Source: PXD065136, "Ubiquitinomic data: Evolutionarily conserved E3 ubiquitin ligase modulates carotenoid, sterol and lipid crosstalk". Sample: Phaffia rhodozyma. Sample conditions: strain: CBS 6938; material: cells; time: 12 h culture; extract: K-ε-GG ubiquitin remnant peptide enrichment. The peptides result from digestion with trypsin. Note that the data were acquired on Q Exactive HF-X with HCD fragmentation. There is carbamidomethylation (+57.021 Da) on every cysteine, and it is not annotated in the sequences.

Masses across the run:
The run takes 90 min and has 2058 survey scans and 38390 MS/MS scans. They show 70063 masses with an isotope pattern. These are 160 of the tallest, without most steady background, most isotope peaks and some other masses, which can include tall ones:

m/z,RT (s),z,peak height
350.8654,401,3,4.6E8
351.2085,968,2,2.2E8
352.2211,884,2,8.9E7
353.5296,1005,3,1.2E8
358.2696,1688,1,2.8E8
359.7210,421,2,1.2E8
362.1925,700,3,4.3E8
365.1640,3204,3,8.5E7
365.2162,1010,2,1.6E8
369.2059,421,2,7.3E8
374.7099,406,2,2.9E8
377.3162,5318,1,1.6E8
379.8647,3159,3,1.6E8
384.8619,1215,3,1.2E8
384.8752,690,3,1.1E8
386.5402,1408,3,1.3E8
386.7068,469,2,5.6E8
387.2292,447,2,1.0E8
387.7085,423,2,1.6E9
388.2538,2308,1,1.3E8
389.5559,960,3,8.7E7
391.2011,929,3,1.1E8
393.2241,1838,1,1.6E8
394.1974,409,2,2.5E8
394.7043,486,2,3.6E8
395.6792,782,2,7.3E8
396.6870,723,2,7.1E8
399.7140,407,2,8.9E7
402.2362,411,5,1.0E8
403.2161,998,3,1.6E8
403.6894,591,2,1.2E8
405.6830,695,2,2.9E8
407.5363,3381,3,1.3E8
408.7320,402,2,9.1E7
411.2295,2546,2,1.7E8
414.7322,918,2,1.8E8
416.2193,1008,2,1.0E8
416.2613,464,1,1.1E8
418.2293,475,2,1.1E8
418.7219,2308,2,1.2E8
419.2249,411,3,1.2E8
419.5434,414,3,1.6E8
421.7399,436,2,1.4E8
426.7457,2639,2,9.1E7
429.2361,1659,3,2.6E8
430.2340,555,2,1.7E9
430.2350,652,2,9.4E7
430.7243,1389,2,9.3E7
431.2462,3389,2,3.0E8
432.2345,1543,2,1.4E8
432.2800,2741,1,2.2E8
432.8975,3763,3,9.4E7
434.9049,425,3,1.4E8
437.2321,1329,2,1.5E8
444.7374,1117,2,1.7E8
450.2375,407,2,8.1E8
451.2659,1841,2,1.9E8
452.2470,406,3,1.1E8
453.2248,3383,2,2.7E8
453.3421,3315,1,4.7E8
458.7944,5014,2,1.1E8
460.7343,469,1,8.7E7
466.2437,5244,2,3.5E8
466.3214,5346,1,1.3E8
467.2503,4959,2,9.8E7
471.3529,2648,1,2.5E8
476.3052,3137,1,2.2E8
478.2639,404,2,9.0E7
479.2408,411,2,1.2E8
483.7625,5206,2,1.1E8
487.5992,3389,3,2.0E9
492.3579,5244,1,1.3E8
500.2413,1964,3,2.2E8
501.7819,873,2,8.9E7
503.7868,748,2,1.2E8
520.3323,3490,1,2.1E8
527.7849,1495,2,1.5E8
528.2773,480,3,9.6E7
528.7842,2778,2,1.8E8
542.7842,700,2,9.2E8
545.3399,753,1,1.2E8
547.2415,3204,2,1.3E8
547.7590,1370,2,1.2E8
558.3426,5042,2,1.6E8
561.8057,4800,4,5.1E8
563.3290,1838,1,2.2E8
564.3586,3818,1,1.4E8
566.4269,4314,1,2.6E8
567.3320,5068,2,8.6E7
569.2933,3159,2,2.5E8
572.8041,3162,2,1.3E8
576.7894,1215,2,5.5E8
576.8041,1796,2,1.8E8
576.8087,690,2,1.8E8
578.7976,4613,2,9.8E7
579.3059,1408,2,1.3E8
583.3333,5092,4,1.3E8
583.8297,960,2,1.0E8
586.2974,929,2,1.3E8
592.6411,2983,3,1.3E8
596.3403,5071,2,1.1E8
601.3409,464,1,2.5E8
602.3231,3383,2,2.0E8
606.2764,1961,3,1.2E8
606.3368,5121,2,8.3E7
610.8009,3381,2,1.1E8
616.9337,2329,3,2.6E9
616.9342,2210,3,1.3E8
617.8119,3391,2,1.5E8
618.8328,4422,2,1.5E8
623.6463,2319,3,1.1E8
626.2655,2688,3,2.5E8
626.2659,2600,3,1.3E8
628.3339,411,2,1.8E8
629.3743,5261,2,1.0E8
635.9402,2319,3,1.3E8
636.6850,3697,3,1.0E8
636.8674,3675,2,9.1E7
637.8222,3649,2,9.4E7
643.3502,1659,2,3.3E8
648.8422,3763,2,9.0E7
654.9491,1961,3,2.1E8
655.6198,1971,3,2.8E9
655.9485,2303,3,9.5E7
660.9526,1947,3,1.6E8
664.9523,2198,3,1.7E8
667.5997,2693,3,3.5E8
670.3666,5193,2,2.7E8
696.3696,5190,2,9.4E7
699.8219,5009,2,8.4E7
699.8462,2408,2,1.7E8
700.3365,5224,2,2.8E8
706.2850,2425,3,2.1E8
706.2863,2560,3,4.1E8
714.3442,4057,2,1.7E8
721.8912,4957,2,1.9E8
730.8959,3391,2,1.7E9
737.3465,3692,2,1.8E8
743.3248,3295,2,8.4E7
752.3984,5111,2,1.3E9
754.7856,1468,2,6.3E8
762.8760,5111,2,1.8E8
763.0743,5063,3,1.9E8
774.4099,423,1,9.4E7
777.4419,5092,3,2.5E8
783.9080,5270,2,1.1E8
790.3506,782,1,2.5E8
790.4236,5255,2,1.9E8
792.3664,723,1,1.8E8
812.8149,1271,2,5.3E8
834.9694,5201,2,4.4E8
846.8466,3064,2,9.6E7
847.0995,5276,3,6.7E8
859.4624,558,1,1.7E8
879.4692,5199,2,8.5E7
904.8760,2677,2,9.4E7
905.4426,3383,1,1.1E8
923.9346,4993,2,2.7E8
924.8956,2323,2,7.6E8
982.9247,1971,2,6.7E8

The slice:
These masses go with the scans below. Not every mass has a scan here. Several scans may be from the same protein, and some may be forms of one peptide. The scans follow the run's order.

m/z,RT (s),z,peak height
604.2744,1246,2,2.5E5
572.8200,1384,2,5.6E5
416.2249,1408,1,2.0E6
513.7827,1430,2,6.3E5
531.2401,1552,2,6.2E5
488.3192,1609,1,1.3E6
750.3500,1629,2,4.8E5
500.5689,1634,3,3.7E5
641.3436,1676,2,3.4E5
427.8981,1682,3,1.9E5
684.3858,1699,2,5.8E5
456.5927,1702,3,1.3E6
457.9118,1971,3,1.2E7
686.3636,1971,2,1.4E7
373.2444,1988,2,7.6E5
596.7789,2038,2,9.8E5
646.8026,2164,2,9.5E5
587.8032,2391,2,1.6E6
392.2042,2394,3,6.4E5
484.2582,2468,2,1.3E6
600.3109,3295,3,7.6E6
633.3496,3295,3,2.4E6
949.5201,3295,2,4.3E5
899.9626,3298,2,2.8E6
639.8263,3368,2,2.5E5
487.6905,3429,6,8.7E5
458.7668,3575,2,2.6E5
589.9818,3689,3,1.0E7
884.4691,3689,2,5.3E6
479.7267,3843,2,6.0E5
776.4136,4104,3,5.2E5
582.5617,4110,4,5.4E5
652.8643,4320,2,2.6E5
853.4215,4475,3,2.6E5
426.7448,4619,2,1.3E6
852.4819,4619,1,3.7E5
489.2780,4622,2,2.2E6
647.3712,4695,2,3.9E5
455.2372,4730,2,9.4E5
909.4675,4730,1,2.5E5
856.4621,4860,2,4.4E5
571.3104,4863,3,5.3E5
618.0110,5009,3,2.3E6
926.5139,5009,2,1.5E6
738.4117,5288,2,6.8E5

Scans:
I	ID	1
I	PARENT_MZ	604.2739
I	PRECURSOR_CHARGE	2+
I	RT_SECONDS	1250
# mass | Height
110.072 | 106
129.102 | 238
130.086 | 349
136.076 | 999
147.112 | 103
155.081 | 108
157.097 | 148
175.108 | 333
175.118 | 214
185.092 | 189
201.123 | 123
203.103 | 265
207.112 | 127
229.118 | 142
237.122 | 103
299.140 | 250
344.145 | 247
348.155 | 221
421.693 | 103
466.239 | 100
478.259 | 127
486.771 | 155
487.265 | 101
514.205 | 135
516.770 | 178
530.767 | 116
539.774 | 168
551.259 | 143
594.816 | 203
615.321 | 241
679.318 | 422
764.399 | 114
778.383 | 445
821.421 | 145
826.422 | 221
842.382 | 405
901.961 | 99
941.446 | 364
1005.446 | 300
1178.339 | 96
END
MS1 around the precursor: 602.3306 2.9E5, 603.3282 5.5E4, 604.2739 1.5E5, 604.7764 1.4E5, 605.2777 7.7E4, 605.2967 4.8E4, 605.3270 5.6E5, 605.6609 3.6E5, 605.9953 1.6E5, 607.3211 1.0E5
Marked peaks:
175.12: y1
551.26: y4
679.32: y5
842.38: y6
421.69: y6(2+)
1005.45: y7
203.10: b2
487.27: y4-64
615.32: y5-64
778.38: y6-64
941.45: y7-64
185.09: b2-18
348.16: b3-18
175.11: a2
136.08: imm. Y
Candidate peptides:
  TTYYQM(ox)QTR (prob. 99%)

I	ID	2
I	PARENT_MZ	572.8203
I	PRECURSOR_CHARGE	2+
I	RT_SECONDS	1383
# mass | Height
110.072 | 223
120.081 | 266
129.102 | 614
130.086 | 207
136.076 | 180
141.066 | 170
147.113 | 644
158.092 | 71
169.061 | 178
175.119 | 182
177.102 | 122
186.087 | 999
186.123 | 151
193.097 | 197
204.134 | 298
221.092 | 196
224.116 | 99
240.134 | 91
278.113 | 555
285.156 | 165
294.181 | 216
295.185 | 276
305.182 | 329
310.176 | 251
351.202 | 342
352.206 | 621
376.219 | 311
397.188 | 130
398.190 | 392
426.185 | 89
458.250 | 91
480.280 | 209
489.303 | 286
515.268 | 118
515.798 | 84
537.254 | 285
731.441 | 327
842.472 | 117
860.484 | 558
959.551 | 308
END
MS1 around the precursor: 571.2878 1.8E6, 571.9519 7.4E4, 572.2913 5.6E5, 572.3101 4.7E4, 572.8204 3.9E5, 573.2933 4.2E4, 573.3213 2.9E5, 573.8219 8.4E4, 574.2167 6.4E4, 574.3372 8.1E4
Marked peaks:
147.11: y1
204.13: y2
305.18: y3
376.22: y4
489.30: y5
731.44: y6
860.48: y7
959.55: y8
480.28: y8(2+)
186.09: b2
285.16: b3
129.10: y1-18
130.09: y1-17
186.12: y2-18
842.47: y7-18
169.06: b2-17
158.09: a2
Candidate peptides:
  ANVEK(gg)LATGK (prob. 99%)

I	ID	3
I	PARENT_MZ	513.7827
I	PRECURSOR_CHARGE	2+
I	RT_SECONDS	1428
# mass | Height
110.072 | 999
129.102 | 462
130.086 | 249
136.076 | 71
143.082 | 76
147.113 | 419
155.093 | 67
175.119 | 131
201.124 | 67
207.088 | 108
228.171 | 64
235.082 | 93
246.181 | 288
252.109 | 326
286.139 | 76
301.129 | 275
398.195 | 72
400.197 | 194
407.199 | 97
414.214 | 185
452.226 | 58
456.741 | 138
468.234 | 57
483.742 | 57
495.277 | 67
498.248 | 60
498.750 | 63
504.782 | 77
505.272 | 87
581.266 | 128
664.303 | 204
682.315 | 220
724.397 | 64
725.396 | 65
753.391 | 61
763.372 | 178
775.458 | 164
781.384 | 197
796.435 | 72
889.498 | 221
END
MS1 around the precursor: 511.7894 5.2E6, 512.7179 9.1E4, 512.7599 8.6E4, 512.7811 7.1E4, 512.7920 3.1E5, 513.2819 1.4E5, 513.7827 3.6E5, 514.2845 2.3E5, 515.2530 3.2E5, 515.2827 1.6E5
Marked peaks:
147.11: y1
246.18: y2
775.46: y7
889.50: y8
252.11: b2
452.23: b4
581.27: b5
682.32: b6
781.38: b7
129.10: y1-18
130.09: y1-17
228.17: y2-18
235.08: b2-17
664.30: b6-18
763.37: b7-18
753.39: a7
505.27: precursor-17(2+)
201.12: SL internal
110.07: imm. H
Candidate peptides:
  HNSLETVVK (prob. 99%)

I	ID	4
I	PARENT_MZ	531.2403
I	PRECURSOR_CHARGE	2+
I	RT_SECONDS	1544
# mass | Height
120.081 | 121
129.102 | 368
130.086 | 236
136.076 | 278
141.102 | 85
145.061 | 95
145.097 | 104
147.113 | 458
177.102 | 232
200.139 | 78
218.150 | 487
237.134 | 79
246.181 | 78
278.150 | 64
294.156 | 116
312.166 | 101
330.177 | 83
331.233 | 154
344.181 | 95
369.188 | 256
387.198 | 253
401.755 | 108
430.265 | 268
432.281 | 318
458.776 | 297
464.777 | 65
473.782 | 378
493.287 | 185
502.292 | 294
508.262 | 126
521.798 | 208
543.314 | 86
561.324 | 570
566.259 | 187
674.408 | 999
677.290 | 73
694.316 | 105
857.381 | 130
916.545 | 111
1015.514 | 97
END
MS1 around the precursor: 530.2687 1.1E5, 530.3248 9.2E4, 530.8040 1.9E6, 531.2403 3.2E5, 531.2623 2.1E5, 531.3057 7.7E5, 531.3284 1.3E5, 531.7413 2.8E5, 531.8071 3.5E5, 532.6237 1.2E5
Marked peaks:
147.11: y1
566.26: y5
694.32: y6
857.38: y7
129.10: y1-18
130.09: y1-17
677.29: y6-17
177.10: a2
120.08: imm. F
136.08: imm. Y
Candidate peptides:
  GFYQACSTK (prob. 99%)

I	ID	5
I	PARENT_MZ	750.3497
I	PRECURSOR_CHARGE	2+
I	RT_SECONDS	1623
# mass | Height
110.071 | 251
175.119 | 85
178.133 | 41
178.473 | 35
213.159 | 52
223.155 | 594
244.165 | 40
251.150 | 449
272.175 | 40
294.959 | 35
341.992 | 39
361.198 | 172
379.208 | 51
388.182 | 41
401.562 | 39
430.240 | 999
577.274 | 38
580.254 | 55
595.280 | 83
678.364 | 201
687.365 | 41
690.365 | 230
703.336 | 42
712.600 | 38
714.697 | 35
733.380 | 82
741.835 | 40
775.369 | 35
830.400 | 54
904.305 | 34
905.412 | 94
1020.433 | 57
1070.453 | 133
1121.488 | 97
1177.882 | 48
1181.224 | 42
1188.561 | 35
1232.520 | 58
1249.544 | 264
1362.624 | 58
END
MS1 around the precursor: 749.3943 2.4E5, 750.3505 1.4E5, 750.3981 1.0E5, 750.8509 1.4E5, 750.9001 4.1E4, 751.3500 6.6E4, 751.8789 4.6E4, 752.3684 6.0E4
Marked peaks:
175.12: y1
430.24: y4
703.34: y7
905.41: y9
1020.43: y10
1121.49: y11
1249.54: y12
1362.62: y13
251.15: b2
379.21: b3
595.28: b5
1070.45: b10
1232.52: y12-17
361.20: b3-18
577.27: b5-18
223.16: a2
741.84: precursor-17(2+)
110.07: imm. H
Candidate peptides:
  HIQTDMASADPSAR (prob. 99%)

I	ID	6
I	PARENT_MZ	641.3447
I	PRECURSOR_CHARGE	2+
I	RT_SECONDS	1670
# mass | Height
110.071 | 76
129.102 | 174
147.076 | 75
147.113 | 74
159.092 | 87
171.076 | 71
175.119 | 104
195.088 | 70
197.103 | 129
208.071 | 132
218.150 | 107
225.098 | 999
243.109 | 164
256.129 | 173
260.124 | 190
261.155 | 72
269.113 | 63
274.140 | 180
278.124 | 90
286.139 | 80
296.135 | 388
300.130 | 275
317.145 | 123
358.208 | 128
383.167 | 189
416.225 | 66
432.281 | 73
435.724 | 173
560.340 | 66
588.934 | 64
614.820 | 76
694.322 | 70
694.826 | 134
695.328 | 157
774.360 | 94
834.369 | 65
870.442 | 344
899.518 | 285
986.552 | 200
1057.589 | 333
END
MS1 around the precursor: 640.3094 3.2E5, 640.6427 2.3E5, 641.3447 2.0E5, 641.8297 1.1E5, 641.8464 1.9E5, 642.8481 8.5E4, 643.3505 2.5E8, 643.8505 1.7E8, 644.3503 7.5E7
Marked peaks:
147.11: y1
218.15: y2
432.28: y4
560.34: y5
899.52: y8
986.55: y9
1057.59: y10
225.10: b2
296.14: b3
383.17: b4
129.10: y1-18
278.12: b3-18
197.10: a2
256.13: ASP internal
110.07: imm. H
Candidate peptides:
  SHASPEIQTIAK (prob. 99%)

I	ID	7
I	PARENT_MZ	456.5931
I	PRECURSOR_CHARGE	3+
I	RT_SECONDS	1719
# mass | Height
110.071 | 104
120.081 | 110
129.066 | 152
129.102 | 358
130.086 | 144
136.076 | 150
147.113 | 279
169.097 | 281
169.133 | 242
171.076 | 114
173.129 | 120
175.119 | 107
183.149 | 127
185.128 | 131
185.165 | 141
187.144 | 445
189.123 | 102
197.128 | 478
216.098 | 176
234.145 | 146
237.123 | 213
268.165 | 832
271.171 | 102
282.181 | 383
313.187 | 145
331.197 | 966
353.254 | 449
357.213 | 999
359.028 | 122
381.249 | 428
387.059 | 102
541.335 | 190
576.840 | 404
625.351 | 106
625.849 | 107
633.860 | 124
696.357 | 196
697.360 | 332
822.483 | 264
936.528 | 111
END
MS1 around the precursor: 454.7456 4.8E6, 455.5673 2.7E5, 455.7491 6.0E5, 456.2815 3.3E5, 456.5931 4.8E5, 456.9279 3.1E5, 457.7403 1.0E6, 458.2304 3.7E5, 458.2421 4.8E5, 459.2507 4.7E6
Marked peaks:
147.11: y1
234.15: y2
331.20: y3
541.34: y5
271.17: y5(2+)
576.84: y11(2+)
633.86: y12(2+)
216.10: b2
129.10: y1-18
130.09: y1-17
313.19: y3-18
625.35: y12-17(2+)
282.18: PIA internal
625.85: y12-17(2+) M+1
Candidate peptides:
  TNSSRPIAPLPSK (prob. 99%)

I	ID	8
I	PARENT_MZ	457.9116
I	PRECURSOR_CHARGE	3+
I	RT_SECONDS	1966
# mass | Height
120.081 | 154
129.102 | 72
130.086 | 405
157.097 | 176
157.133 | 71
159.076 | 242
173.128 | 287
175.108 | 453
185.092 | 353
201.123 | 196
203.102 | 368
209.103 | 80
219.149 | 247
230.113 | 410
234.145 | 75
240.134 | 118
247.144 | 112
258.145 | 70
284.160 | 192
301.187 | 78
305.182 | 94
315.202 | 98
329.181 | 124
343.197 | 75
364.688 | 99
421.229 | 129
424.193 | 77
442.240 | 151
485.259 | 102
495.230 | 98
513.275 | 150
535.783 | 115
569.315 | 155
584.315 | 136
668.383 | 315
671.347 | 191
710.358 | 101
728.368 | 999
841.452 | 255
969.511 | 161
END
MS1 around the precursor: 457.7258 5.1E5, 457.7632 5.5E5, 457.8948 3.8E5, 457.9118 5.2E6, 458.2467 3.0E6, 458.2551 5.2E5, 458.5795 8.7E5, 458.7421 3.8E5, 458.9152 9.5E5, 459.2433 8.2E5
Marked peaks:
234.15: y2
305.18: y3
442.24: y4
513.28: y5
584.32: y6
671.35: y7
728.37: y8
364.69: y8(2+)
841.45: y9
421.23: y9(2+)
969.51: y11
485.26: y11(2+)
535.78: y12(2+)
203.10: b2
129.10: y1-18
130.09: y1-17
710.36: y8-18
185.09: b2-18
284.16: b3-18
175.11: a2
159.08: TG internal
173.13: TV-28 internal
201.12: TV internal
209.10: AH internal
230.11: TGA internal
240.13: VTG-18 internal
258.15: VTG internal
329.18: VTGA internal
343.20: TGAI internal
Candidate peptides:
  TTVTGAIGSAAHASK (prob. 99%)

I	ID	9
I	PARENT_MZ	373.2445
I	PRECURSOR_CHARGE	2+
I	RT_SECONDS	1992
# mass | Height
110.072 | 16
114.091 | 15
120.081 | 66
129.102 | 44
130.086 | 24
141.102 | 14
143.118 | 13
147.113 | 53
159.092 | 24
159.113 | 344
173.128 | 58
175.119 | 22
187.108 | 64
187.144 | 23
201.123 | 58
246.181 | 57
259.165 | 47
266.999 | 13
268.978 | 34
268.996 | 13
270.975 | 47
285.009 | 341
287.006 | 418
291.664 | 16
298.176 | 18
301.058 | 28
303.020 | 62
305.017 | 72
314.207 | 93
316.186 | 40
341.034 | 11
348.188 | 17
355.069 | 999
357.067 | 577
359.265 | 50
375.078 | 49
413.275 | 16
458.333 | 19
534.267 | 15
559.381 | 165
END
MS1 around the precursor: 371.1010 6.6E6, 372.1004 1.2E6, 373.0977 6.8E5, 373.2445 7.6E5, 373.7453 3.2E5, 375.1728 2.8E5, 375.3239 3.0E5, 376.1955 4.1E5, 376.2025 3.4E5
Marked peaks:
147.11: y1
246.18: y2
359.27: y3
458.33: y4
559.38: y5
187.11: b2
129.10: y1-18
130.09: y1-17
159.11: a2
Candidate peptides:
  SVTVLVK (prob. 99%)

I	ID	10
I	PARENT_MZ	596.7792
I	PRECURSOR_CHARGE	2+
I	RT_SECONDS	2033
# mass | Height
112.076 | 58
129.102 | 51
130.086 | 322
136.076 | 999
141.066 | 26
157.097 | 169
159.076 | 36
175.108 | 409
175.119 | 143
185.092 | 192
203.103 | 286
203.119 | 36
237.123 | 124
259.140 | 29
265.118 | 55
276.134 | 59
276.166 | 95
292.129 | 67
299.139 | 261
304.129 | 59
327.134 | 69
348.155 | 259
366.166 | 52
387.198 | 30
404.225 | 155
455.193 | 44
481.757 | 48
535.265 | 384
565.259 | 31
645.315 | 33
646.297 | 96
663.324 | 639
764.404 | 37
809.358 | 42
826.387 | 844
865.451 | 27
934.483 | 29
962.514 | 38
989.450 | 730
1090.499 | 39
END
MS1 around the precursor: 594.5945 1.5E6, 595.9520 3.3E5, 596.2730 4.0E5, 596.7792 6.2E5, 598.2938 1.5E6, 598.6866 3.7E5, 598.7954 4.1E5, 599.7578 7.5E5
Marked peaks:
175.12: y1
276.17: y2
404.23: y3
535.27: y4
663.32: y5
826.39: y6
989.45: y7
1090.50: y8
203.10: b2
366.17: b3
259.14: y2-17
387.20: y3-17
645.32: y5-18
646.30: y5-17
809.36: y6-17
185.09: b2-18
348.16: b3-18
175.11: a2
237.12: TY-28 internal
265.12: TY internal
292.13: YQ internal
299.14: YY-28 internal
327.13: YY internal
455.19: YYQ internal
136.08: imm. Y
Candidate peptides:
  TTYYQMQTR picked at isotope +1 (prob. 99%)

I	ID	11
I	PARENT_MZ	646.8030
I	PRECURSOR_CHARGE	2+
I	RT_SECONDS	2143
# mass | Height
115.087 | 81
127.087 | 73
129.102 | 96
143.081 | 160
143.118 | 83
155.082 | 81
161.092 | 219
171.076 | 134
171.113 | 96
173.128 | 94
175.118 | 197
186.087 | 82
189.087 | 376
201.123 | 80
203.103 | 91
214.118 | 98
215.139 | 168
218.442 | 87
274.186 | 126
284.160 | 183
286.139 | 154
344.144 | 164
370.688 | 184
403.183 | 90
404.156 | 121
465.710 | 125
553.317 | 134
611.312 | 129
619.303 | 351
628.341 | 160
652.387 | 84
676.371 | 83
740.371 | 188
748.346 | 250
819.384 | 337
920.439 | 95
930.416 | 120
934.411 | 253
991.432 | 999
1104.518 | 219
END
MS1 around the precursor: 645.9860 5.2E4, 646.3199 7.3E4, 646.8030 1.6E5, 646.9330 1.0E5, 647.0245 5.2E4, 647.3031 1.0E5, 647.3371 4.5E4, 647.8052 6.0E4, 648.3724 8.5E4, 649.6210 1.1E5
Marked peaks:
175.12: y1
274.19: y2
619.30: y5
748.35: y6
819.38: y7
934.41: y8
991.43: y9
1104.52: y10
189.09: b2
171.08: b2-18
284.16: b3-18
161.09: a2
143.12: LG-28 internal
171.11: LG internal
173.13: SL-28 internal
201.12: SL internal
286.14: LGD internal
Candidate peptides:
  TSLGDAESEEVR (prob. 99%)

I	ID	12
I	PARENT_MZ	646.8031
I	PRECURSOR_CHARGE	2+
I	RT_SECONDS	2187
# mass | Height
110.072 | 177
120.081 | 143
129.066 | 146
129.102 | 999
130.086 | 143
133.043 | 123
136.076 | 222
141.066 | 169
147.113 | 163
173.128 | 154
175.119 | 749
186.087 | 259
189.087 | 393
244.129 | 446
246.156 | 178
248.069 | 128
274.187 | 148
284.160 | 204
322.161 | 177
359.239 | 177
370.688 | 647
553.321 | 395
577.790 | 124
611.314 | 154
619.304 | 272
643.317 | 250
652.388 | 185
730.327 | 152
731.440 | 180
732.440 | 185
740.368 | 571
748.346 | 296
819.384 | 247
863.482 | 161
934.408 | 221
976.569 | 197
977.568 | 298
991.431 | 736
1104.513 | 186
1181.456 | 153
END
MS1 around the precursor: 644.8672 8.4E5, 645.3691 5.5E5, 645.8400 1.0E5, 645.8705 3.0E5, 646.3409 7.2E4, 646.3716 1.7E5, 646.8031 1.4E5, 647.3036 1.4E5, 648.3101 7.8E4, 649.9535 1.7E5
The same precursor as scan 11. Recurring here: scan 11's y1, y2, y5, y6, y7, y8, y9 and y10.
Marked peaks:
175.12: y1
274.19: y2
619.30: y5
748.35: y6
819.38: y7
934.41: y8
991.43: y9
1104.51: y10
189.09: b2
284.16: b3-18
Candidate peptides:
  TSLGDAESEEVR (prob. 99%)

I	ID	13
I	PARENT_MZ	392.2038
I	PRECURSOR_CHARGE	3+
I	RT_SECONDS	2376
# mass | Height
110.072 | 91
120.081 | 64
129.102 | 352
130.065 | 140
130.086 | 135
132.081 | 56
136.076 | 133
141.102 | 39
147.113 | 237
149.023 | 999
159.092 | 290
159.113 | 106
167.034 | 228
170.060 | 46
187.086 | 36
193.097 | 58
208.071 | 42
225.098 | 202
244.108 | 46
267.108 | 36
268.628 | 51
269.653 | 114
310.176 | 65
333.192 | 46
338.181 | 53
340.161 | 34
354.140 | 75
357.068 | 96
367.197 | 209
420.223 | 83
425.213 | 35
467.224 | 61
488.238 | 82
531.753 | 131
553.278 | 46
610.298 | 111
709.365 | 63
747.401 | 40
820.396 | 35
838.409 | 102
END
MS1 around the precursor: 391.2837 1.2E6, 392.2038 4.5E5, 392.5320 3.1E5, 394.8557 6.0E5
Marked peaks:
147.11: y1
333.19: y2
420.22: y3
129.10: y1-18
130.09: y1-17
310.18: b3-17
159.09: imm. W
Candidate peptides:
  TKPAGNWSWK (prob. 90%)

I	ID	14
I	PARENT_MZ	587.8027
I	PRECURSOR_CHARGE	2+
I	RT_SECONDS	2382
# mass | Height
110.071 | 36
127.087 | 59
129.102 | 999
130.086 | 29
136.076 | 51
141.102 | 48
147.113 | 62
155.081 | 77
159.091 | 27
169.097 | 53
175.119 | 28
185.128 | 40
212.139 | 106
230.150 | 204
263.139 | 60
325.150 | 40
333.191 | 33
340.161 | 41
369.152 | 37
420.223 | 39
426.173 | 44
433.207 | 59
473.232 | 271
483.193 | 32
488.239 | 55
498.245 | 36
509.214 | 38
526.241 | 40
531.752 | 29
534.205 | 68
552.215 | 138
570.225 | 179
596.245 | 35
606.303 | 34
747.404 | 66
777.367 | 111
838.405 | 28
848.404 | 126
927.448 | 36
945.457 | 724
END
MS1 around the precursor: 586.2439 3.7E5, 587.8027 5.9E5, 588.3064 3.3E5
Same neutral mass as scan 13, in a different charge state and at about the same time. Shared peaks include scan 13's y1, y2 and y3.
Marked peaks:
147.11: y1
333.19: y2
420.22: y3
606.30: y4
777.37: y6
848.40: y7
945.46: y8
473.23: y8(2+)
230.15: b2
129.10: y1-18
130.09: y1-17
927.45: y8-18
212.14: b2-18
141.10: PA-28 internal
169.10: PA internal
340.16: PAGN internal
526.24: PAGNW internal
159.09: imm. W
Candidate peptides:
  TKPAGNWSWK (prob. 99%)

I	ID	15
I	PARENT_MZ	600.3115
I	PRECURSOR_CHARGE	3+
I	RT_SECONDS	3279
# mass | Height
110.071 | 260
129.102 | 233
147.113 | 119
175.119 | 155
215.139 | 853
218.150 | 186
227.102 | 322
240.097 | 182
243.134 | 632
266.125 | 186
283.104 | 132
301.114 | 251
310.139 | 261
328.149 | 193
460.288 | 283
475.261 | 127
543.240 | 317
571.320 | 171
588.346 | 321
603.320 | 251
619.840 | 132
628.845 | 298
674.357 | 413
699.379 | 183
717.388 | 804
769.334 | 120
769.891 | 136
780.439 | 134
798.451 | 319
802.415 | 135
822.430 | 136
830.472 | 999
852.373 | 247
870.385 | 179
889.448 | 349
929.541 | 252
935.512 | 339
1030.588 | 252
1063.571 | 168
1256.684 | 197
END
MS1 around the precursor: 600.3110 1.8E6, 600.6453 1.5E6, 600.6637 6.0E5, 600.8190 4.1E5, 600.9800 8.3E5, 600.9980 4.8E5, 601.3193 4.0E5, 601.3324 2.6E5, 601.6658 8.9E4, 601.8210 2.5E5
Marked peaks:
147.11: y1
218.15: y2
460.29: y3
588.35: y4
717.39: y5
830.47: y6
929.54: y7
1030.59: y8
1256.68: y10
628.85: y10(2+)
243.13: b2
543.24: b5
769.33: b7
870.39: b8
129.10: y1-18
571.32: y4-17
699.38: y5-18
619.84: y10-18(2+)
769.89: y13-18(2+)
852.37: b8-18
215.14: a2
227.10: PE internal
301.11: QGD internal
310.14: PET-18 internal
328.15: PET internal
Candidate peptides:
  IEQGDPETVLEQK(gg)AK (prob. 99%)
Another precursor seems to contribute: VGFKPPATISQAQQTAR, charge 3, m/z 600.66; its peaks: y1 175.12, y4 475.26, y5 603.32, y6 674.36, b8 798.45, y7 802.42, y8 889.45

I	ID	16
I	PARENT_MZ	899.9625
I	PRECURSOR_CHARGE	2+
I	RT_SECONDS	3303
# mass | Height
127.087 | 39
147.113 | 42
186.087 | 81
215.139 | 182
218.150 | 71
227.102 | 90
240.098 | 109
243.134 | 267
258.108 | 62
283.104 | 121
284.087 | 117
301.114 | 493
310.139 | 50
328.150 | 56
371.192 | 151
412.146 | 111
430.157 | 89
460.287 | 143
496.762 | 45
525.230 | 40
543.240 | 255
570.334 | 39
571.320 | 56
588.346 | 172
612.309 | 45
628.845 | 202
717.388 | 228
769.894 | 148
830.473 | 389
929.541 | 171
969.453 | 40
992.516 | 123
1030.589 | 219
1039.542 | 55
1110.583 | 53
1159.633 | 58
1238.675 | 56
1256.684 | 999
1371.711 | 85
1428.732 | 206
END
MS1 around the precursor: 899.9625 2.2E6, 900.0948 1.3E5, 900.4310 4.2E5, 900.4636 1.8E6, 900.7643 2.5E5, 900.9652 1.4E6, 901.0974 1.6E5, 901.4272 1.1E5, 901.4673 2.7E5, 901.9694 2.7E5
The same neutral mass as scan 15, at another charge and at about the same time. Shared peaks include scan 15's y3, y4, y5, y6, y7, y8, y10 and y10(2+).
Marked peaks:
147.11: y1
218.15: y2
460.29: y3
588.35: y4
717.39: y5
830.47: y6
929.54: y7
1030.59: y8
1159.63: y9
1256.68: y10
628.85: y10(2+)
1371.71: y11
1428.73: y12
243.13: b2
371.19: b3
543.24: b5
969.45: b9
570.33: y4-18
571.32: y4-17
1238.68: y10-18
769.89: y13-18(2+)
525.23: b5-18
215.14: a2
186.09: QG internal
227.10: PE internal
240.10: EQ-18 internal
258.11: EQ internal
301.11: QGD internal
310.14: PET-18 internal
328.15: PET internal
430.16: EQGD internal
Candidate peptides:
  IEQGDPETVLEQK(gg)AK (prob. 99%)

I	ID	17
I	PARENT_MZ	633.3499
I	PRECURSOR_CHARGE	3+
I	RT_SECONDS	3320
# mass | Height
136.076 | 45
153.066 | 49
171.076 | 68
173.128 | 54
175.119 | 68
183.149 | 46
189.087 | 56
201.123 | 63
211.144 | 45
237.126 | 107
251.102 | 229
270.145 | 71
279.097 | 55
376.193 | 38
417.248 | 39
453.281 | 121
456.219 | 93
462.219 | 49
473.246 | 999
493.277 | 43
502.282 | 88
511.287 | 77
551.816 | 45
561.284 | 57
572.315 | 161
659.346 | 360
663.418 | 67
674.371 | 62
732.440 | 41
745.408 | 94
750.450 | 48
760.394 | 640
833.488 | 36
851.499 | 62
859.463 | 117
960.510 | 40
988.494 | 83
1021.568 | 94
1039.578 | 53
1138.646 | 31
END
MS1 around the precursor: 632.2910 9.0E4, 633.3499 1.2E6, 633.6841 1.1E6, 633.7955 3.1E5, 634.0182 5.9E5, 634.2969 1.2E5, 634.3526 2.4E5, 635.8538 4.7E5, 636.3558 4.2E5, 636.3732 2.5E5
Marked peaks:
175.12: y1
376.19: y3
473.25: y4
237.13: y4(2+)
572.32: y5
659.35: y6
760.39: y7
859.46: y8
960.51: y9
453.28: b3
663.42: b5
750.45: b6
851.50: b7
1039.58: b9
1138.65: b10
456.22: y4-17
732.44: b6-18
833.49: b7-18
417.25: b7-18(2+)
1021.57: b9-18
511.29: b9-18(2+)
171.08: ST-18 internal
173.13: LS-28 internal
183.15: PL-28 internal
189.09: ST internal
201.12: LS internal
211.14: PL internal
Candidate peptides:
  K(gg)PLPLSTSTVTSVPSNR (prob. 99%)
Another precursor seems to contribute: DYDQALVDAEK, charge 2, m/z 633.80; its peaks: b2 279.10, y4 462.22, y5 561.28, y6 674.37, y7 745.41, y9 988.49

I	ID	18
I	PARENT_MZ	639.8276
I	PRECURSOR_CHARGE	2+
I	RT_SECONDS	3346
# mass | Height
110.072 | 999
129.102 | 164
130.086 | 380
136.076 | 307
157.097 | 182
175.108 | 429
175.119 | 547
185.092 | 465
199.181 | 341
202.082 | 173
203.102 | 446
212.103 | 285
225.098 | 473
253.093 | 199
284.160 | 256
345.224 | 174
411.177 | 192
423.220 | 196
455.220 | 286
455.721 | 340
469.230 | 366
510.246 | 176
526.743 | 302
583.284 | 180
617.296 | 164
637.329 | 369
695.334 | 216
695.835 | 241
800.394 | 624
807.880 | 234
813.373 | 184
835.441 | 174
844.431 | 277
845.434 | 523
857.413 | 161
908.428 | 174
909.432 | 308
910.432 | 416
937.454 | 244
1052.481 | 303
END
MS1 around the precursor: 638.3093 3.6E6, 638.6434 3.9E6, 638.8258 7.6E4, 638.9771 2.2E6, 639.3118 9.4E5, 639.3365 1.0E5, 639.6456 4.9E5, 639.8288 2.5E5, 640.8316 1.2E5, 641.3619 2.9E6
Marked peaks:
175.12: y1
345.22: y3
637.33: y5
800.39: y6
937.45: y7
469.23: y7(2+)
1052.48: y8
526.74: y8(2+)
583.28: y9(2+)
199.18: a2
110.07: imm. H
136.08: imm. Y
Candidate peptides:
  LLDHYYEGIR (prob. 99%)

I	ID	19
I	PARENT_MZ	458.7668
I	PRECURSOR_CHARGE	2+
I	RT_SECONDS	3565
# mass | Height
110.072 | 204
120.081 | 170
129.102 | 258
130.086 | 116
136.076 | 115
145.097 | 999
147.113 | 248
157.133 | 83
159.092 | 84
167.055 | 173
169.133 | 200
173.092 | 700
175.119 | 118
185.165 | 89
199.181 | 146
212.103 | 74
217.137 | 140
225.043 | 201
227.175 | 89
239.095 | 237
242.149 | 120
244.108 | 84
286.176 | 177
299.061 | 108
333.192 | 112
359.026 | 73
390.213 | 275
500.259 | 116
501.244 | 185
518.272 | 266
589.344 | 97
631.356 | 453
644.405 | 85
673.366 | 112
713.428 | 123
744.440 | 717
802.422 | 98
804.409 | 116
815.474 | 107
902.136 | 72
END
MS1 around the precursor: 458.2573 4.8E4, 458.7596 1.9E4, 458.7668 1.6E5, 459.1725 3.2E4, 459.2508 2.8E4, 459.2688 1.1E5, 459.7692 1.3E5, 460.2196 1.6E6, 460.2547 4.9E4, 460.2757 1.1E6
Marked peaks:
147.11: y1
333.19: y2
390.21: y3
518.27: y4
631.36: y5
744.44: y6
815.47: y7
173.09: b2
286.18: b3
129.10: y1-18
130.09: y1-17
500.26: y4-18
501.24: y4-17
145.10: a2
199.18: LI-28 internal
227.18: LI internal
242.15: IQ internal
244.11: GW internal
159.09: imm. W
Candidate peptides:
  TALIQGWK (prob. 99%)

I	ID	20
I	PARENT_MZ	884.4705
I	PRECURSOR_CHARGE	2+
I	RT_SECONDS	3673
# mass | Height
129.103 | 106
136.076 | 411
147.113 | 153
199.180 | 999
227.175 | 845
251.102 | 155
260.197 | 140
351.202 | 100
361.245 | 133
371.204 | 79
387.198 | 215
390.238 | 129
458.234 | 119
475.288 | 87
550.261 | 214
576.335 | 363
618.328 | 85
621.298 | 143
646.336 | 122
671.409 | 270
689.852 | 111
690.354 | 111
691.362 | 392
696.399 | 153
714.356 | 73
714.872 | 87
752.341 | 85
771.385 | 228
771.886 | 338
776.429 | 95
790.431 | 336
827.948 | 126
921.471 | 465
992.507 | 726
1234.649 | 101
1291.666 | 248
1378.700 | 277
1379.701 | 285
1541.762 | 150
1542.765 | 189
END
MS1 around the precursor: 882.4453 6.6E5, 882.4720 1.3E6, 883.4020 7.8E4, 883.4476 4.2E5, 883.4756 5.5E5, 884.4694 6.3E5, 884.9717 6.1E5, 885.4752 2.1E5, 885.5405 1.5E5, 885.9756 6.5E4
Marked peaks:
147.11: y1
260.20: y2
361.25: y3
475.29: y4
576.34: y5
691.36: y6
790.43: y7
921.47: y8
992.51: y9
1234.65: y10
1291.67: y11
646.34: y11(2+)
1378.70: y12
689.85: y12(2+)
1541.76: y13
771.39: y13(2+)
227.18: b2
390.24: b3
776.43: b6
129.10: y1-18
199.18: a2
251.10: YS internal
371.20: GK(gg)A internal
387.20: SGK(gg) internal
458.23: SGK(gg)A internal
550.26: YSGK(gg) internal
136.08: imm. Y
690.35: y12(2+) M+1
771.89: y13(2+) M+1
1379.70: y12 M+1
1542.77: y13 M+1
Candidate peptides:
  LIYSGK(gg)AMVDTNTLK (prob. 99%)

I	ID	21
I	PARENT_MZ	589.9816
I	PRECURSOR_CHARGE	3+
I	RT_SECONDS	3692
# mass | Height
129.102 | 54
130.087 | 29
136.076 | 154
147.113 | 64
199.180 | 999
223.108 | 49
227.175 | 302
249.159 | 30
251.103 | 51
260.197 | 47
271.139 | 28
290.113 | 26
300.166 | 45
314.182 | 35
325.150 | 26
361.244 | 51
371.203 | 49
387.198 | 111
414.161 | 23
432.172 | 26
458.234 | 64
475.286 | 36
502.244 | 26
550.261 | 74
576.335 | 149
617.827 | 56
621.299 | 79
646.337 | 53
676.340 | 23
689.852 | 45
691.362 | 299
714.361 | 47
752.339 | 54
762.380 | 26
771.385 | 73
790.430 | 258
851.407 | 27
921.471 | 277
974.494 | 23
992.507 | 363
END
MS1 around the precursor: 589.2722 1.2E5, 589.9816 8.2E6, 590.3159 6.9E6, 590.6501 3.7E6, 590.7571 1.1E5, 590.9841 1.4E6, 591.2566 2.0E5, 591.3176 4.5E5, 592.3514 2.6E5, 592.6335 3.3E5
Same neutral mass as scan 20, in a different charge state and at about the same time. Shared peaks include scan 20's y5, y6, y7, y8, y9, y11(2+), y12(2+) and y13(2+).
Marked peaks:
147.11: y1
260.20: y2
361.24: y3
475.29: y4
576.34: y5
691.36: y6
790.43: y7
921.47: y8
992.51: y9
617.83: y10(2+)
646.34: y11(2+)
689.85: y12(2+)
771.39: y13(2+)
227.18: b2
129.10: y1-18
130.09: y1-17
974.49: y9-18
762.38: y13-18(2+)
199.18: a2
223.11: YS-28 internal
251.10: YS internal
300.17: GK(gg) internal
314.18: K(gg)A internal
371.20: GK(gg)A internal
387.20: SGK(gg) internal
432.17: DTNT internal
458.23: SGK(gg)A internal
502.24: GK(gg)AM internal
550.26: YSGK(gg) internal
136.08: imm. Y
Candidate peptides:
  LIYSGK(gg)AMVDTNTLK (prob. 99%)

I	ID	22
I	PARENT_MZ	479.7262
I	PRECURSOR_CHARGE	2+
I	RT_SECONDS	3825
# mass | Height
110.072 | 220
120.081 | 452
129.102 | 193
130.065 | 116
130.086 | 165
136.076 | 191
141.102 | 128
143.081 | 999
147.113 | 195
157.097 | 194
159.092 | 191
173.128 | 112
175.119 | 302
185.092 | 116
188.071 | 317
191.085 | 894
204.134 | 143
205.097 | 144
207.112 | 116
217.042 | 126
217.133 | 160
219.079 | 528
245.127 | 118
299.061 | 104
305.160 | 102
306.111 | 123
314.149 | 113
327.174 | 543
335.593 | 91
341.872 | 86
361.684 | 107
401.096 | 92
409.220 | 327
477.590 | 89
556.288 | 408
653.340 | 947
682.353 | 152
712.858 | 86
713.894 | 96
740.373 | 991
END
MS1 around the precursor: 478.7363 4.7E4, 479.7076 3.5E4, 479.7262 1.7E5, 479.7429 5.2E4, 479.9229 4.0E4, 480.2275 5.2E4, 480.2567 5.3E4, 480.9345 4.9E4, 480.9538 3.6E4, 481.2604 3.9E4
Marked peaks:
175.12: y1
409.22: y3
556.29: y4
653.34: y5
327.17: y5(2+)
740.37: y6
219.08: b2
306.11: b3
245.13: y2-17
361.68: y6-18(2+)
191.09: a2
157.10: SP-28 internal
185.09: SP internal
120.08: imm. F
Candidate peptides:
  SMSPFFSR (prob. 99%)

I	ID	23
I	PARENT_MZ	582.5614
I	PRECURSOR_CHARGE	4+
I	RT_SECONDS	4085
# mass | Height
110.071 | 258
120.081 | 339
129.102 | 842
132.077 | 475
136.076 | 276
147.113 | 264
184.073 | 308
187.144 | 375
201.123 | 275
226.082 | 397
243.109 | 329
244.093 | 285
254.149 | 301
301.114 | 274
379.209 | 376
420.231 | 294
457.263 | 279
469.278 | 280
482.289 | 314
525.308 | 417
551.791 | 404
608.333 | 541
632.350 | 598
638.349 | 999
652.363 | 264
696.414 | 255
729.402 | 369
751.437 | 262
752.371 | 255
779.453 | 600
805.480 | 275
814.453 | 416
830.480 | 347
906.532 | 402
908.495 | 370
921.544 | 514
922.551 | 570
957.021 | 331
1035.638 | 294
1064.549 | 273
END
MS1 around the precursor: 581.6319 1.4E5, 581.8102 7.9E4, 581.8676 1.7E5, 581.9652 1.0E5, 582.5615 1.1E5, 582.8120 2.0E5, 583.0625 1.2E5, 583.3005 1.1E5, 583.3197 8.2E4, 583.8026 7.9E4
Marked peaks:
379.21: y3
551.79: y9(2+)
608.33: y10(2+)
729.40: y11(2+)
814.45: y13(2+)
908.50: y15(2+)
957.02: y16(2+)
638.35: y16(3+)
243.11: b2
226.08: b2-17
469.28: LNIQ internal
120.08: imm. F
Candidate peptides:
  NQTAPSTGLK(gg)LNIQRPDFGR (prob. 90%)

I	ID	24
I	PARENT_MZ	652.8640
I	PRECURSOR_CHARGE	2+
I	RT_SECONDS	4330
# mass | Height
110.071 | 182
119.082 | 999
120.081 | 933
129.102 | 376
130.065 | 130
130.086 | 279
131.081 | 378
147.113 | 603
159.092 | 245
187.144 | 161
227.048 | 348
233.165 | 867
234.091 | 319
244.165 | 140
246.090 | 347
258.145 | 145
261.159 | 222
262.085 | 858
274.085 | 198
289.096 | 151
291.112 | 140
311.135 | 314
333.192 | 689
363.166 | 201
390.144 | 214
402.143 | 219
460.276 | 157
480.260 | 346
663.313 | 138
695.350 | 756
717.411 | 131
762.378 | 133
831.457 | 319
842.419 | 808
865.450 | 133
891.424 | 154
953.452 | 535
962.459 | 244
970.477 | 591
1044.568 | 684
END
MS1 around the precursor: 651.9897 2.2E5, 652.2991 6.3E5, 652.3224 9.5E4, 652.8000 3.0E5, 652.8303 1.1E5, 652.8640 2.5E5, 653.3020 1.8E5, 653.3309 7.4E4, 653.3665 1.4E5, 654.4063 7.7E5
Marked peaks:
147.11: y1
460.28: y4
717.41: y7
831.46: y8
1044.57: y11
261.16: b2
129.10: y1-18
130.09: y1-17
258.15: y2-18
233.17: a2
120.08: imm. F
Candidate peptides:
  LFGGVNSGIAIEK (prob. 90%)

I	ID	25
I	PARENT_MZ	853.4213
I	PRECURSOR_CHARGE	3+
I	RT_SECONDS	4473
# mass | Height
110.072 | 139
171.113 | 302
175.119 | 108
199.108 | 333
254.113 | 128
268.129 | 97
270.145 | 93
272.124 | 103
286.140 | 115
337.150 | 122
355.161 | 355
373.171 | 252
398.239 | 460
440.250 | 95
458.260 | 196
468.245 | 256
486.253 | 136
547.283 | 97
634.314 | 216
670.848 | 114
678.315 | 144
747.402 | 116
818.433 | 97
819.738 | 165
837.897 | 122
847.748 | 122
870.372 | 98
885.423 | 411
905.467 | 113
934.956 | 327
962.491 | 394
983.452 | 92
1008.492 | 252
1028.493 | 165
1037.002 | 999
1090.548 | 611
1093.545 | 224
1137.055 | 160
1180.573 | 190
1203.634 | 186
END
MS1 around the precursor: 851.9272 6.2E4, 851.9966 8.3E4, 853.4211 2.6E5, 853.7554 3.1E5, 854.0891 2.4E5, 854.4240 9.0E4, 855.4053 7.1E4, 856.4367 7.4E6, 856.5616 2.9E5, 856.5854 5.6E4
Marked peaks:
175.12: y1
547.28: y5
634.31: y6
747.40: y7
818.43: y8
905.47: y9
962.49: y10
1090.55: y11
1203.63: y12
670.85: y13(2+)
885.42: y17(2+)
934.96: y18(2+)
1008.49: y19(2+)
1037.00: y20(2+)
1093.55: y21(2+)
1137.06: y22(2+)
1180.57: y23(2+)
819.74: y24(3+)
199.11: b2
286.14: b3
373.17: b4
486.25: b5
678.32: b13(2+)
1028.49: y20-17(2+)
268.13: b3-18
355.16: b4-18
468.25: b5-18
171.11: a2
458.26: a5
847.75: precursor-17(3+)
254.11: PSS-18 internal
272.12: PSS internal
110.07: imm. H
Candidate peptides:
  TPSSIGFVGNEEHIQGSALSGEVSR (prob. 99%)

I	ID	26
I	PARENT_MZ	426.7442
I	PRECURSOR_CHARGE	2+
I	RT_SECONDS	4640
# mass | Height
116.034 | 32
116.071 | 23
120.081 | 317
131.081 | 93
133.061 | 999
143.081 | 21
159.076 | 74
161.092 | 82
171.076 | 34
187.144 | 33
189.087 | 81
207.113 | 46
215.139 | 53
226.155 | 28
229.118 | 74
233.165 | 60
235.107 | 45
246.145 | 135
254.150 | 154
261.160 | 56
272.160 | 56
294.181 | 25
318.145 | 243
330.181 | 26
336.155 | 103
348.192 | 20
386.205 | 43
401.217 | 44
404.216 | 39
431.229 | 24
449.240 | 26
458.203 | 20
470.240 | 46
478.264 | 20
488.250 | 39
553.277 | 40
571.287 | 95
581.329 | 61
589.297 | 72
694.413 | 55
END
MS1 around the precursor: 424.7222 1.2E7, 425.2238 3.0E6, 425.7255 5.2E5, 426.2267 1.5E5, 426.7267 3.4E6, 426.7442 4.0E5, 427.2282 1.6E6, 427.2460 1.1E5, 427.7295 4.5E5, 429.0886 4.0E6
Marked peaks:
294.18: y2
581.33: y5
694.41: y6
159.08: b2
272.16: b3
254.15: b3-18
131.08: a2
330.18: SLF-18 internal
348.19: SLF internal
120.08: imm. F
Candidate peptides:
  SALSSLFK (prob. 90%)

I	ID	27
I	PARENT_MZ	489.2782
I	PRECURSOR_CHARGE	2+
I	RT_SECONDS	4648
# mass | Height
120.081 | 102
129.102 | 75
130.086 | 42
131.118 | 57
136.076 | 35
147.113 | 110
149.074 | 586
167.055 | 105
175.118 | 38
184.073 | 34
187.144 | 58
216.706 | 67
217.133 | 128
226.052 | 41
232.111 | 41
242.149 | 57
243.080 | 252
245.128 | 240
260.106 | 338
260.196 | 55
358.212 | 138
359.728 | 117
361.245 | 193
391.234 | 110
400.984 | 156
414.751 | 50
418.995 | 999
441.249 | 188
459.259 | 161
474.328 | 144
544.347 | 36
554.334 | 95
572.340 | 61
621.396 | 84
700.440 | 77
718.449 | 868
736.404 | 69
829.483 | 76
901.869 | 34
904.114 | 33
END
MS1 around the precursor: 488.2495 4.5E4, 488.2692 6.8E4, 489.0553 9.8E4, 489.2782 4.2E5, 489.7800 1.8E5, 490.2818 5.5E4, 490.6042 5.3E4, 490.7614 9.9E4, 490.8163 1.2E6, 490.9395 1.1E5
Marked peaks:
147.11: y1
260.20: y2
361.25: y3
474.33: y4
621.40: y5
718.45: y6
359.73: y6(2+)
260.11: b2
129.10: y1-18
130.09: y1-17
700.44: y6-18
829.48: y7-17
414.75: y7-18(2+)
243.08: b2-17
232.11: a2
217.13: PF-28 internal
245.13: PF internal
358.21: PFL internal
459.26: PFLT internal
572.34: PFLTL internal
120.08: imm. F
Candidate peptides:
  MQPFLTLK (prob. 99%)

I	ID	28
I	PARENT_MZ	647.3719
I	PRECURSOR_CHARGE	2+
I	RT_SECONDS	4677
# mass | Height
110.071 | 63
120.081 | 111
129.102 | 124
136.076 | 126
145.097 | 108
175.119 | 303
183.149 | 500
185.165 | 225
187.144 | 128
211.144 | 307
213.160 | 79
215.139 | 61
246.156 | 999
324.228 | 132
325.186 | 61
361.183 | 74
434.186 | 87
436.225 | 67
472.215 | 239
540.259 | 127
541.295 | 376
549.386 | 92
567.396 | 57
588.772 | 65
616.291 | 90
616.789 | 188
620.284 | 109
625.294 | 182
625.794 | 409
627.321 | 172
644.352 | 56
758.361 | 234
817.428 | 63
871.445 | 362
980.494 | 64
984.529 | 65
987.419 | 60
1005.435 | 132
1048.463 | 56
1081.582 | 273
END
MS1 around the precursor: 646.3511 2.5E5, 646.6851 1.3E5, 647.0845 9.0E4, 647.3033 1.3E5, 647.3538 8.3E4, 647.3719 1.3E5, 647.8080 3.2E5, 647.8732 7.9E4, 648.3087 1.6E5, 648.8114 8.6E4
Marked peaks:
175.12: y1
627.32: y5
758.36: y6
871.45: y7
436.23: y7(2+)
984.53: y8
1081.58: y9
541.30: y9(2+)
213.16: b2
185.17: a2
324.23: LPI internal
110.07: imm. H
Candidate peptides:
  VLPILMSHIDR (prob. 95%)

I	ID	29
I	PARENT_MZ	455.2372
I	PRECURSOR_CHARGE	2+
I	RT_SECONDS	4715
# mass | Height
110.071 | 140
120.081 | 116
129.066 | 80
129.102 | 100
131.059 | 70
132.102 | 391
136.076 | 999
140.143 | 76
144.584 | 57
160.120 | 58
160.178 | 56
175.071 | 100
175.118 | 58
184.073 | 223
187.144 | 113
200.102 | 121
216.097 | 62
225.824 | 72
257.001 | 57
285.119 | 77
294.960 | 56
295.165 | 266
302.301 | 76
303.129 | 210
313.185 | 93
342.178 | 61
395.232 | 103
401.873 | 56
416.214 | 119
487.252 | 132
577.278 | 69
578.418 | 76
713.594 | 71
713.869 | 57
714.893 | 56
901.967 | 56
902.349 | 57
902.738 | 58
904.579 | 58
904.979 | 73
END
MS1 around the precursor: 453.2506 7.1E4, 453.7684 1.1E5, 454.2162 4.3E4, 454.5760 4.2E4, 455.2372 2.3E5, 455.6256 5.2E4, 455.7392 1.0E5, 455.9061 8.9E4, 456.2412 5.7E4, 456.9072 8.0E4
Marked peaks:
132.10: y1
295.17: y2
175.07: b2
303.13: b3
416.21: b4
487.25: b5
285.12: b3-18
200.10: AQ internal
216.10: SQ internal
313.19: QLA internal
136.08: imm. Y
Candidate peptides:
  SSQLAQYL (prob. 99%)

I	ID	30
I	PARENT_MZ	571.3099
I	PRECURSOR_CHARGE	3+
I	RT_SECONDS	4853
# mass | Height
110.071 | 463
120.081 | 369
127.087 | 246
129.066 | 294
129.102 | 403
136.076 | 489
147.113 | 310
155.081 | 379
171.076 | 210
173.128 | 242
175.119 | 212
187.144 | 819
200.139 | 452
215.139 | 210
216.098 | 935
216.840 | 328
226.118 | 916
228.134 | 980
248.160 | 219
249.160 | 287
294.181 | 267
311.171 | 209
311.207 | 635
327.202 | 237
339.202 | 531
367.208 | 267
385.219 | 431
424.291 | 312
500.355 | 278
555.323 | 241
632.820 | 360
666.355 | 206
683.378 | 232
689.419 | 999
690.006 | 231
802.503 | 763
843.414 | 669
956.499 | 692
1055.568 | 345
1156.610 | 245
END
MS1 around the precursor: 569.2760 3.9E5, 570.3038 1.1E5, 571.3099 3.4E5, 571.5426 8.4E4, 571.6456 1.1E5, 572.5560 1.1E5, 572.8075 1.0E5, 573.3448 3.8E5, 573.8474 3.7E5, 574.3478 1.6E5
Marked peaks:
147.11: y1
248.16: y2
385.22: y3
555.32: y5
683.38: y6
843.41: y7
956.50: y8
1055.57: y9
1156.61: y10
216.10: b2
129.10: y1-18
367.21: y3-18
666.36: y6-17
311.17: b3-18
110.07: imm. H
Candidate peptides:
  TNLNLTVICQAVHTK (prob. 99%)

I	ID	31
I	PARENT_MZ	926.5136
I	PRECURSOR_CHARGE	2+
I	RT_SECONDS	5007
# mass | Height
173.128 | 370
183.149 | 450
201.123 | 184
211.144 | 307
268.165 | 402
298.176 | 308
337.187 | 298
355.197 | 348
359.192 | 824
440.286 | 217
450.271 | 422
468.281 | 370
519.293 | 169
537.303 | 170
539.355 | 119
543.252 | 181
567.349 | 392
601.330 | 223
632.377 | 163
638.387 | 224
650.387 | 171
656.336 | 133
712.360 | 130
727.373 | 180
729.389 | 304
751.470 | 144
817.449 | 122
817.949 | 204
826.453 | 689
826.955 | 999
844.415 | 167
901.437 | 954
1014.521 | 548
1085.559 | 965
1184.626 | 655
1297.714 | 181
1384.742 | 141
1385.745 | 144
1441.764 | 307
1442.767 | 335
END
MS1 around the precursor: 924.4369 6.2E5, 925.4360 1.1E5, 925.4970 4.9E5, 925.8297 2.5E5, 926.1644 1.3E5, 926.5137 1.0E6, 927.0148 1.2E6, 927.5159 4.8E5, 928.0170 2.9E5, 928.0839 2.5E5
Marked peaks:
359.19: y3
601.33: y4
729.39: y5
844.42: y6
901.44: y7
1014.52: y8
1085.56: y9
1184.63: y10
1297.71: y11
1384.74: y12
1441.76: y13
826.45: y15(2+)
201.12: b2
298.18: b3
468.28: b5
712.36: y5-17
817.45: y15-18(2+)
450.27: b5-18
537.30: b6-18
650.39: b7-18
173.13: a2
440.29: a5
183.15: LP-28 internal
211.14: LP internal
268.17: PLG internal
355.20: PLGS internal
543.25: GDQK(gg) internal
567.35: PLGSLV internal
817.95: y15-18(2+) M+1
826.96: y15(2+) M+1
1385.75: y12 M+1
1442.77: y13 M+1
Candidate peptides:
  SLPLGSLVALGDQK(gg)PDK (prob. 99%)

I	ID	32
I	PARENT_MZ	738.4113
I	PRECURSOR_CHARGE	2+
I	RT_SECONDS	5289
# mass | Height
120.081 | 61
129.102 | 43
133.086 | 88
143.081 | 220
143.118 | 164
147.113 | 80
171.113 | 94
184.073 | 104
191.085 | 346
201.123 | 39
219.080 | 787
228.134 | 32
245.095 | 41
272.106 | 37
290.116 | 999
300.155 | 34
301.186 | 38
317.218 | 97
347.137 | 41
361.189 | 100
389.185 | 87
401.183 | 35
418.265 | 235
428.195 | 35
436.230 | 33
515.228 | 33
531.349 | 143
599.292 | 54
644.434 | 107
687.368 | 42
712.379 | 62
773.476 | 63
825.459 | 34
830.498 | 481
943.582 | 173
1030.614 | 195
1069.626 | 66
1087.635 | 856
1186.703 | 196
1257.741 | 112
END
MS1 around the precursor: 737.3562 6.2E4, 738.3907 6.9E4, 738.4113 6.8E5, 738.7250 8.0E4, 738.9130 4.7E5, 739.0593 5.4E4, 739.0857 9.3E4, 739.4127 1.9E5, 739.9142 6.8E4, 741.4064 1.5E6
Marked peaks:
147.11: y1
317.22: y3
418.27: y4
531.35: y5
644.43: y6
773.48: y7
830.50: y8
943.58: y9
1030.61: y10
1087.64: y11
1186.70: y12
1257.74: y13
219.08: b2
290.12: b3
389.19: b4
129.10: y1-18
1069.63: y11-18
272.11: b3-18
428.20: b5-18
515.23: b6-18
191.09: a2
361.19: a4
143.12: AV-28 internal
171.11: AV internal
201.12: SL internal
228.13: AVG internal
300.16: LGE internal
Candidate peptides:
  SMAVGSLGEIITGLK (prob. 99%)

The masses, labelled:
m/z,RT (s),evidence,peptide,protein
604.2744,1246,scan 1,TTYYQM(ox)QTR,Transcription elongation factor (A0A0F7SML2)
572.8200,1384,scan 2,ANVEK(gg)LATGK,UspA (A0A0F7ST77)
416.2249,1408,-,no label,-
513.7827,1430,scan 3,HNSLETVVK,Karyopherin (Importin) beta 3 (A0A0F7SUH8)
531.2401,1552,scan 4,GFYQACSTK,Transcription elongation factor (A0A0F7SML2)
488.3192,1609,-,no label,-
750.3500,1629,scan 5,HIQTDMASADPSAR,Karyopherin (Importin) beta 3 (A0A0F7SUH8)
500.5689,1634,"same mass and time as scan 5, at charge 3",HIQTDMASADPSAR,Karyopherin (Importin) beta 3 (A0A0F7SUH8)
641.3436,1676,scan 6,SHASPEIQTIAK,Transcription elongation factor (A0A0F7SML2)
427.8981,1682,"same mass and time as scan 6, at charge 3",SHASPEIQTIAK,Transcription elongation factor (A0A0F7SML2)
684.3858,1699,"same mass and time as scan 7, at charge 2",TNSSRPIAPLPSK,Transcription elongation factor (A0A0F7SML2)
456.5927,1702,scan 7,TNSSRPIAPLPSK,Transcription elongation factor (A0A0F7SML2)
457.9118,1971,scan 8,TTVTGAIGSAAHASK,Karyopherin (Importin) beta 3 (A0A0F7SUH8)
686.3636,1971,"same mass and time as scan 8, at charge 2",TTVTGAIGSAAHASK,Karyopherin (Importin) beta 3 (A0A0F7SUH8)
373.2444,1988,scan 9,SVTVLVK,Karyopherin (Importin) beta 3 (A0A0F7SUH8)
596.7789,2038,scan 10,TTYYQMQTR picked at isotope +1,Transcription elongation factor (A0A0F7SML2)
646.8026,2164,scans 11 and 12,TSLGDAESEEVR,Karyopherin (Importin) beta 3 (A0A0F7SUH8)
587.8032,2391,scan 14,TKPAGNWSWK,Src homology-3 domain (A0A0F7SKJ0)
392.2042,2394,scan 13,TKPAGNWSWK,Src homology-3 domain (A0A0F7SKJ0)
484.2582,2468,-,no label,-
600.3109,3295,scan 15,IEQGDPETVLEQK(gg)AK,UspA (A0A0F7ST77)
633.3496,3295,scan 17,K(gg)PLPLSTSTVTSVPSNR,UspA (A0A0F7ST77)
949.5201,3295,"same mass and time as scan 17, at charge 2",K(gg)PLPLSTSTVTSVPSNR,UspA (A0A0F7ST77)
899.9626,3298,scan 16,IEQGDPETVLEQK(gg)AK,UspA (A0A0F7ST77)
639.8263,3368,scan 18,LLDHYYEGIR,Karyopherin (Importin) beta 3 (A0A0F7SUH8)
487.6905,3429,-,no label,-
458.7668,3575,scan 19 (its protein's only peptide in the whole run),TALIQGWK,Uncharacterized protein (A0A0F7SVW5) (rests on one peptide)
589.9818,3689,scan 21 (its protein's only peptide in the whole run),LIYSGK(gg)AMVDTNTLK,Ubiquitin-like protein (A0A0F7SS11) (rests on one peptide)
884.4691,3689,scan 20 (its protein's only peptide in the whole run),LIYSGK(gg)AMVDTNTLK,Ubiquitin-like protein (A0A0F7SS11) (rests on one peptide)
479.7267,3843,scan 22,SMSPFFSR,UspA (A0A0F7ST77)
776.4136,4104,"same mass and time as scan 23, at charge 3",NQTAPSTGLK(gg)LNIQRPDFGR,UspA (A0A0F7ST77)
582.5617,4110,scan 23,NQTAPSTGLK(gg)LNIQRPDFGR,UspA (A0A0F7ST77)
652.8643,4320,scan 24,LFGGVNSGIAIEK,Karyopherin (Importin) beta 3 (A0A0F7SUH8)
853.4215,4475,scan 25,TPSSIGFVGNEEHIQGSALSGEVSR,Src homology-3 domain (A0A0F7SKJ0)
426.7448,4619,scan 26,SALSSLFK,Karyopherin (Importin) beta 3 (A0A0F7SUH8)
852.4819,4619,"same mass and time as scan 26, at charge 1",SALSSLFK,Karyopherin (Importin) beta 3 (A0A0F7SUH8)
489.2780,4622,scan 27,MQPFLTLK,Karyopherin (Importin) beta 3 (A0A0F7SUH8)
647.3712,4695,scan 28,VLPILMSHIDR,Karyopherin (Importin) beta 3 (A0A0F7SUH8)
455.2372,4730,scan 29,SSQLAQYL,Karyopherin (Importin) beta 3 (A0A0F7SUH8)
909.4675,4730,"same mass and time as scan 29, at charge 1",SSQLAQYL,Karyopherin (Importin) beta 3 (A0A0F7SUH8)
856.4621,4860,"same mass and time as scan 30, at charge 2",TNLNLTVICQAVHTK,UspA (A0A0F7ST77)
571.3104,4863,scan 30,TNLNLTVICQAVHTK,UspA (A0A0F7ST77)
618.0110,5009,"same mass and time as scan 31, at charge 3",SLPLGSLVALGDQK(gg)PDK,UspA (A0A0F7ST77)
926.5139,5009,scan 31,SLPLGSLVALGDQK(gg)PDK,UspA (A0A0F7ST77)
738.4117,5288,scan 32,SMAVGSLGEIITGLK,Karyopherin (Importin) beta 3 (A0A0F7SUH8)

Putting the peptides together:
- Scans 1, 4, 6, 7 and 10: 4 peptides of Transcription elongation factor (A0A0F7SML2, Phaffia rhodozyma). These scans cover residues 58-69, 140-152, 232-240 and 329-337 of its 1150 residues.
- Scans 2, 15, 16, 17, 22, 23, 30 and 31: 7 peptides of UspA (A0A0F7ST77, Phaffia rhodozyma). These scans cover residues 58-74, 254-270, 394-401, 530-549, 556-570, 653-667 and 745-754 of its 786 residues.
- Scans 3, 5, 8, 9, 11, 12, 18, 24, 26, 27, 28, 29 and 32: 12 peptides of Karyopherin (Importin) beta 3 (A0A0F7SUH8, Phaffia rhodozyma). These scans cover residues 89-97, 176-187, 353-366, 488-502, 516-523, 665-677, 702-718, 720-727, 886-900, 1034-1044 and 1088-1095 of its 1095 residues.
- Scans 13, 14 and 25: 2 peptides of Src homology-3 domain (A0A0F7SKJ0, Phaffia rhodozyma). These scans cover residues 258-267 and 706-730 of its 1468 residues.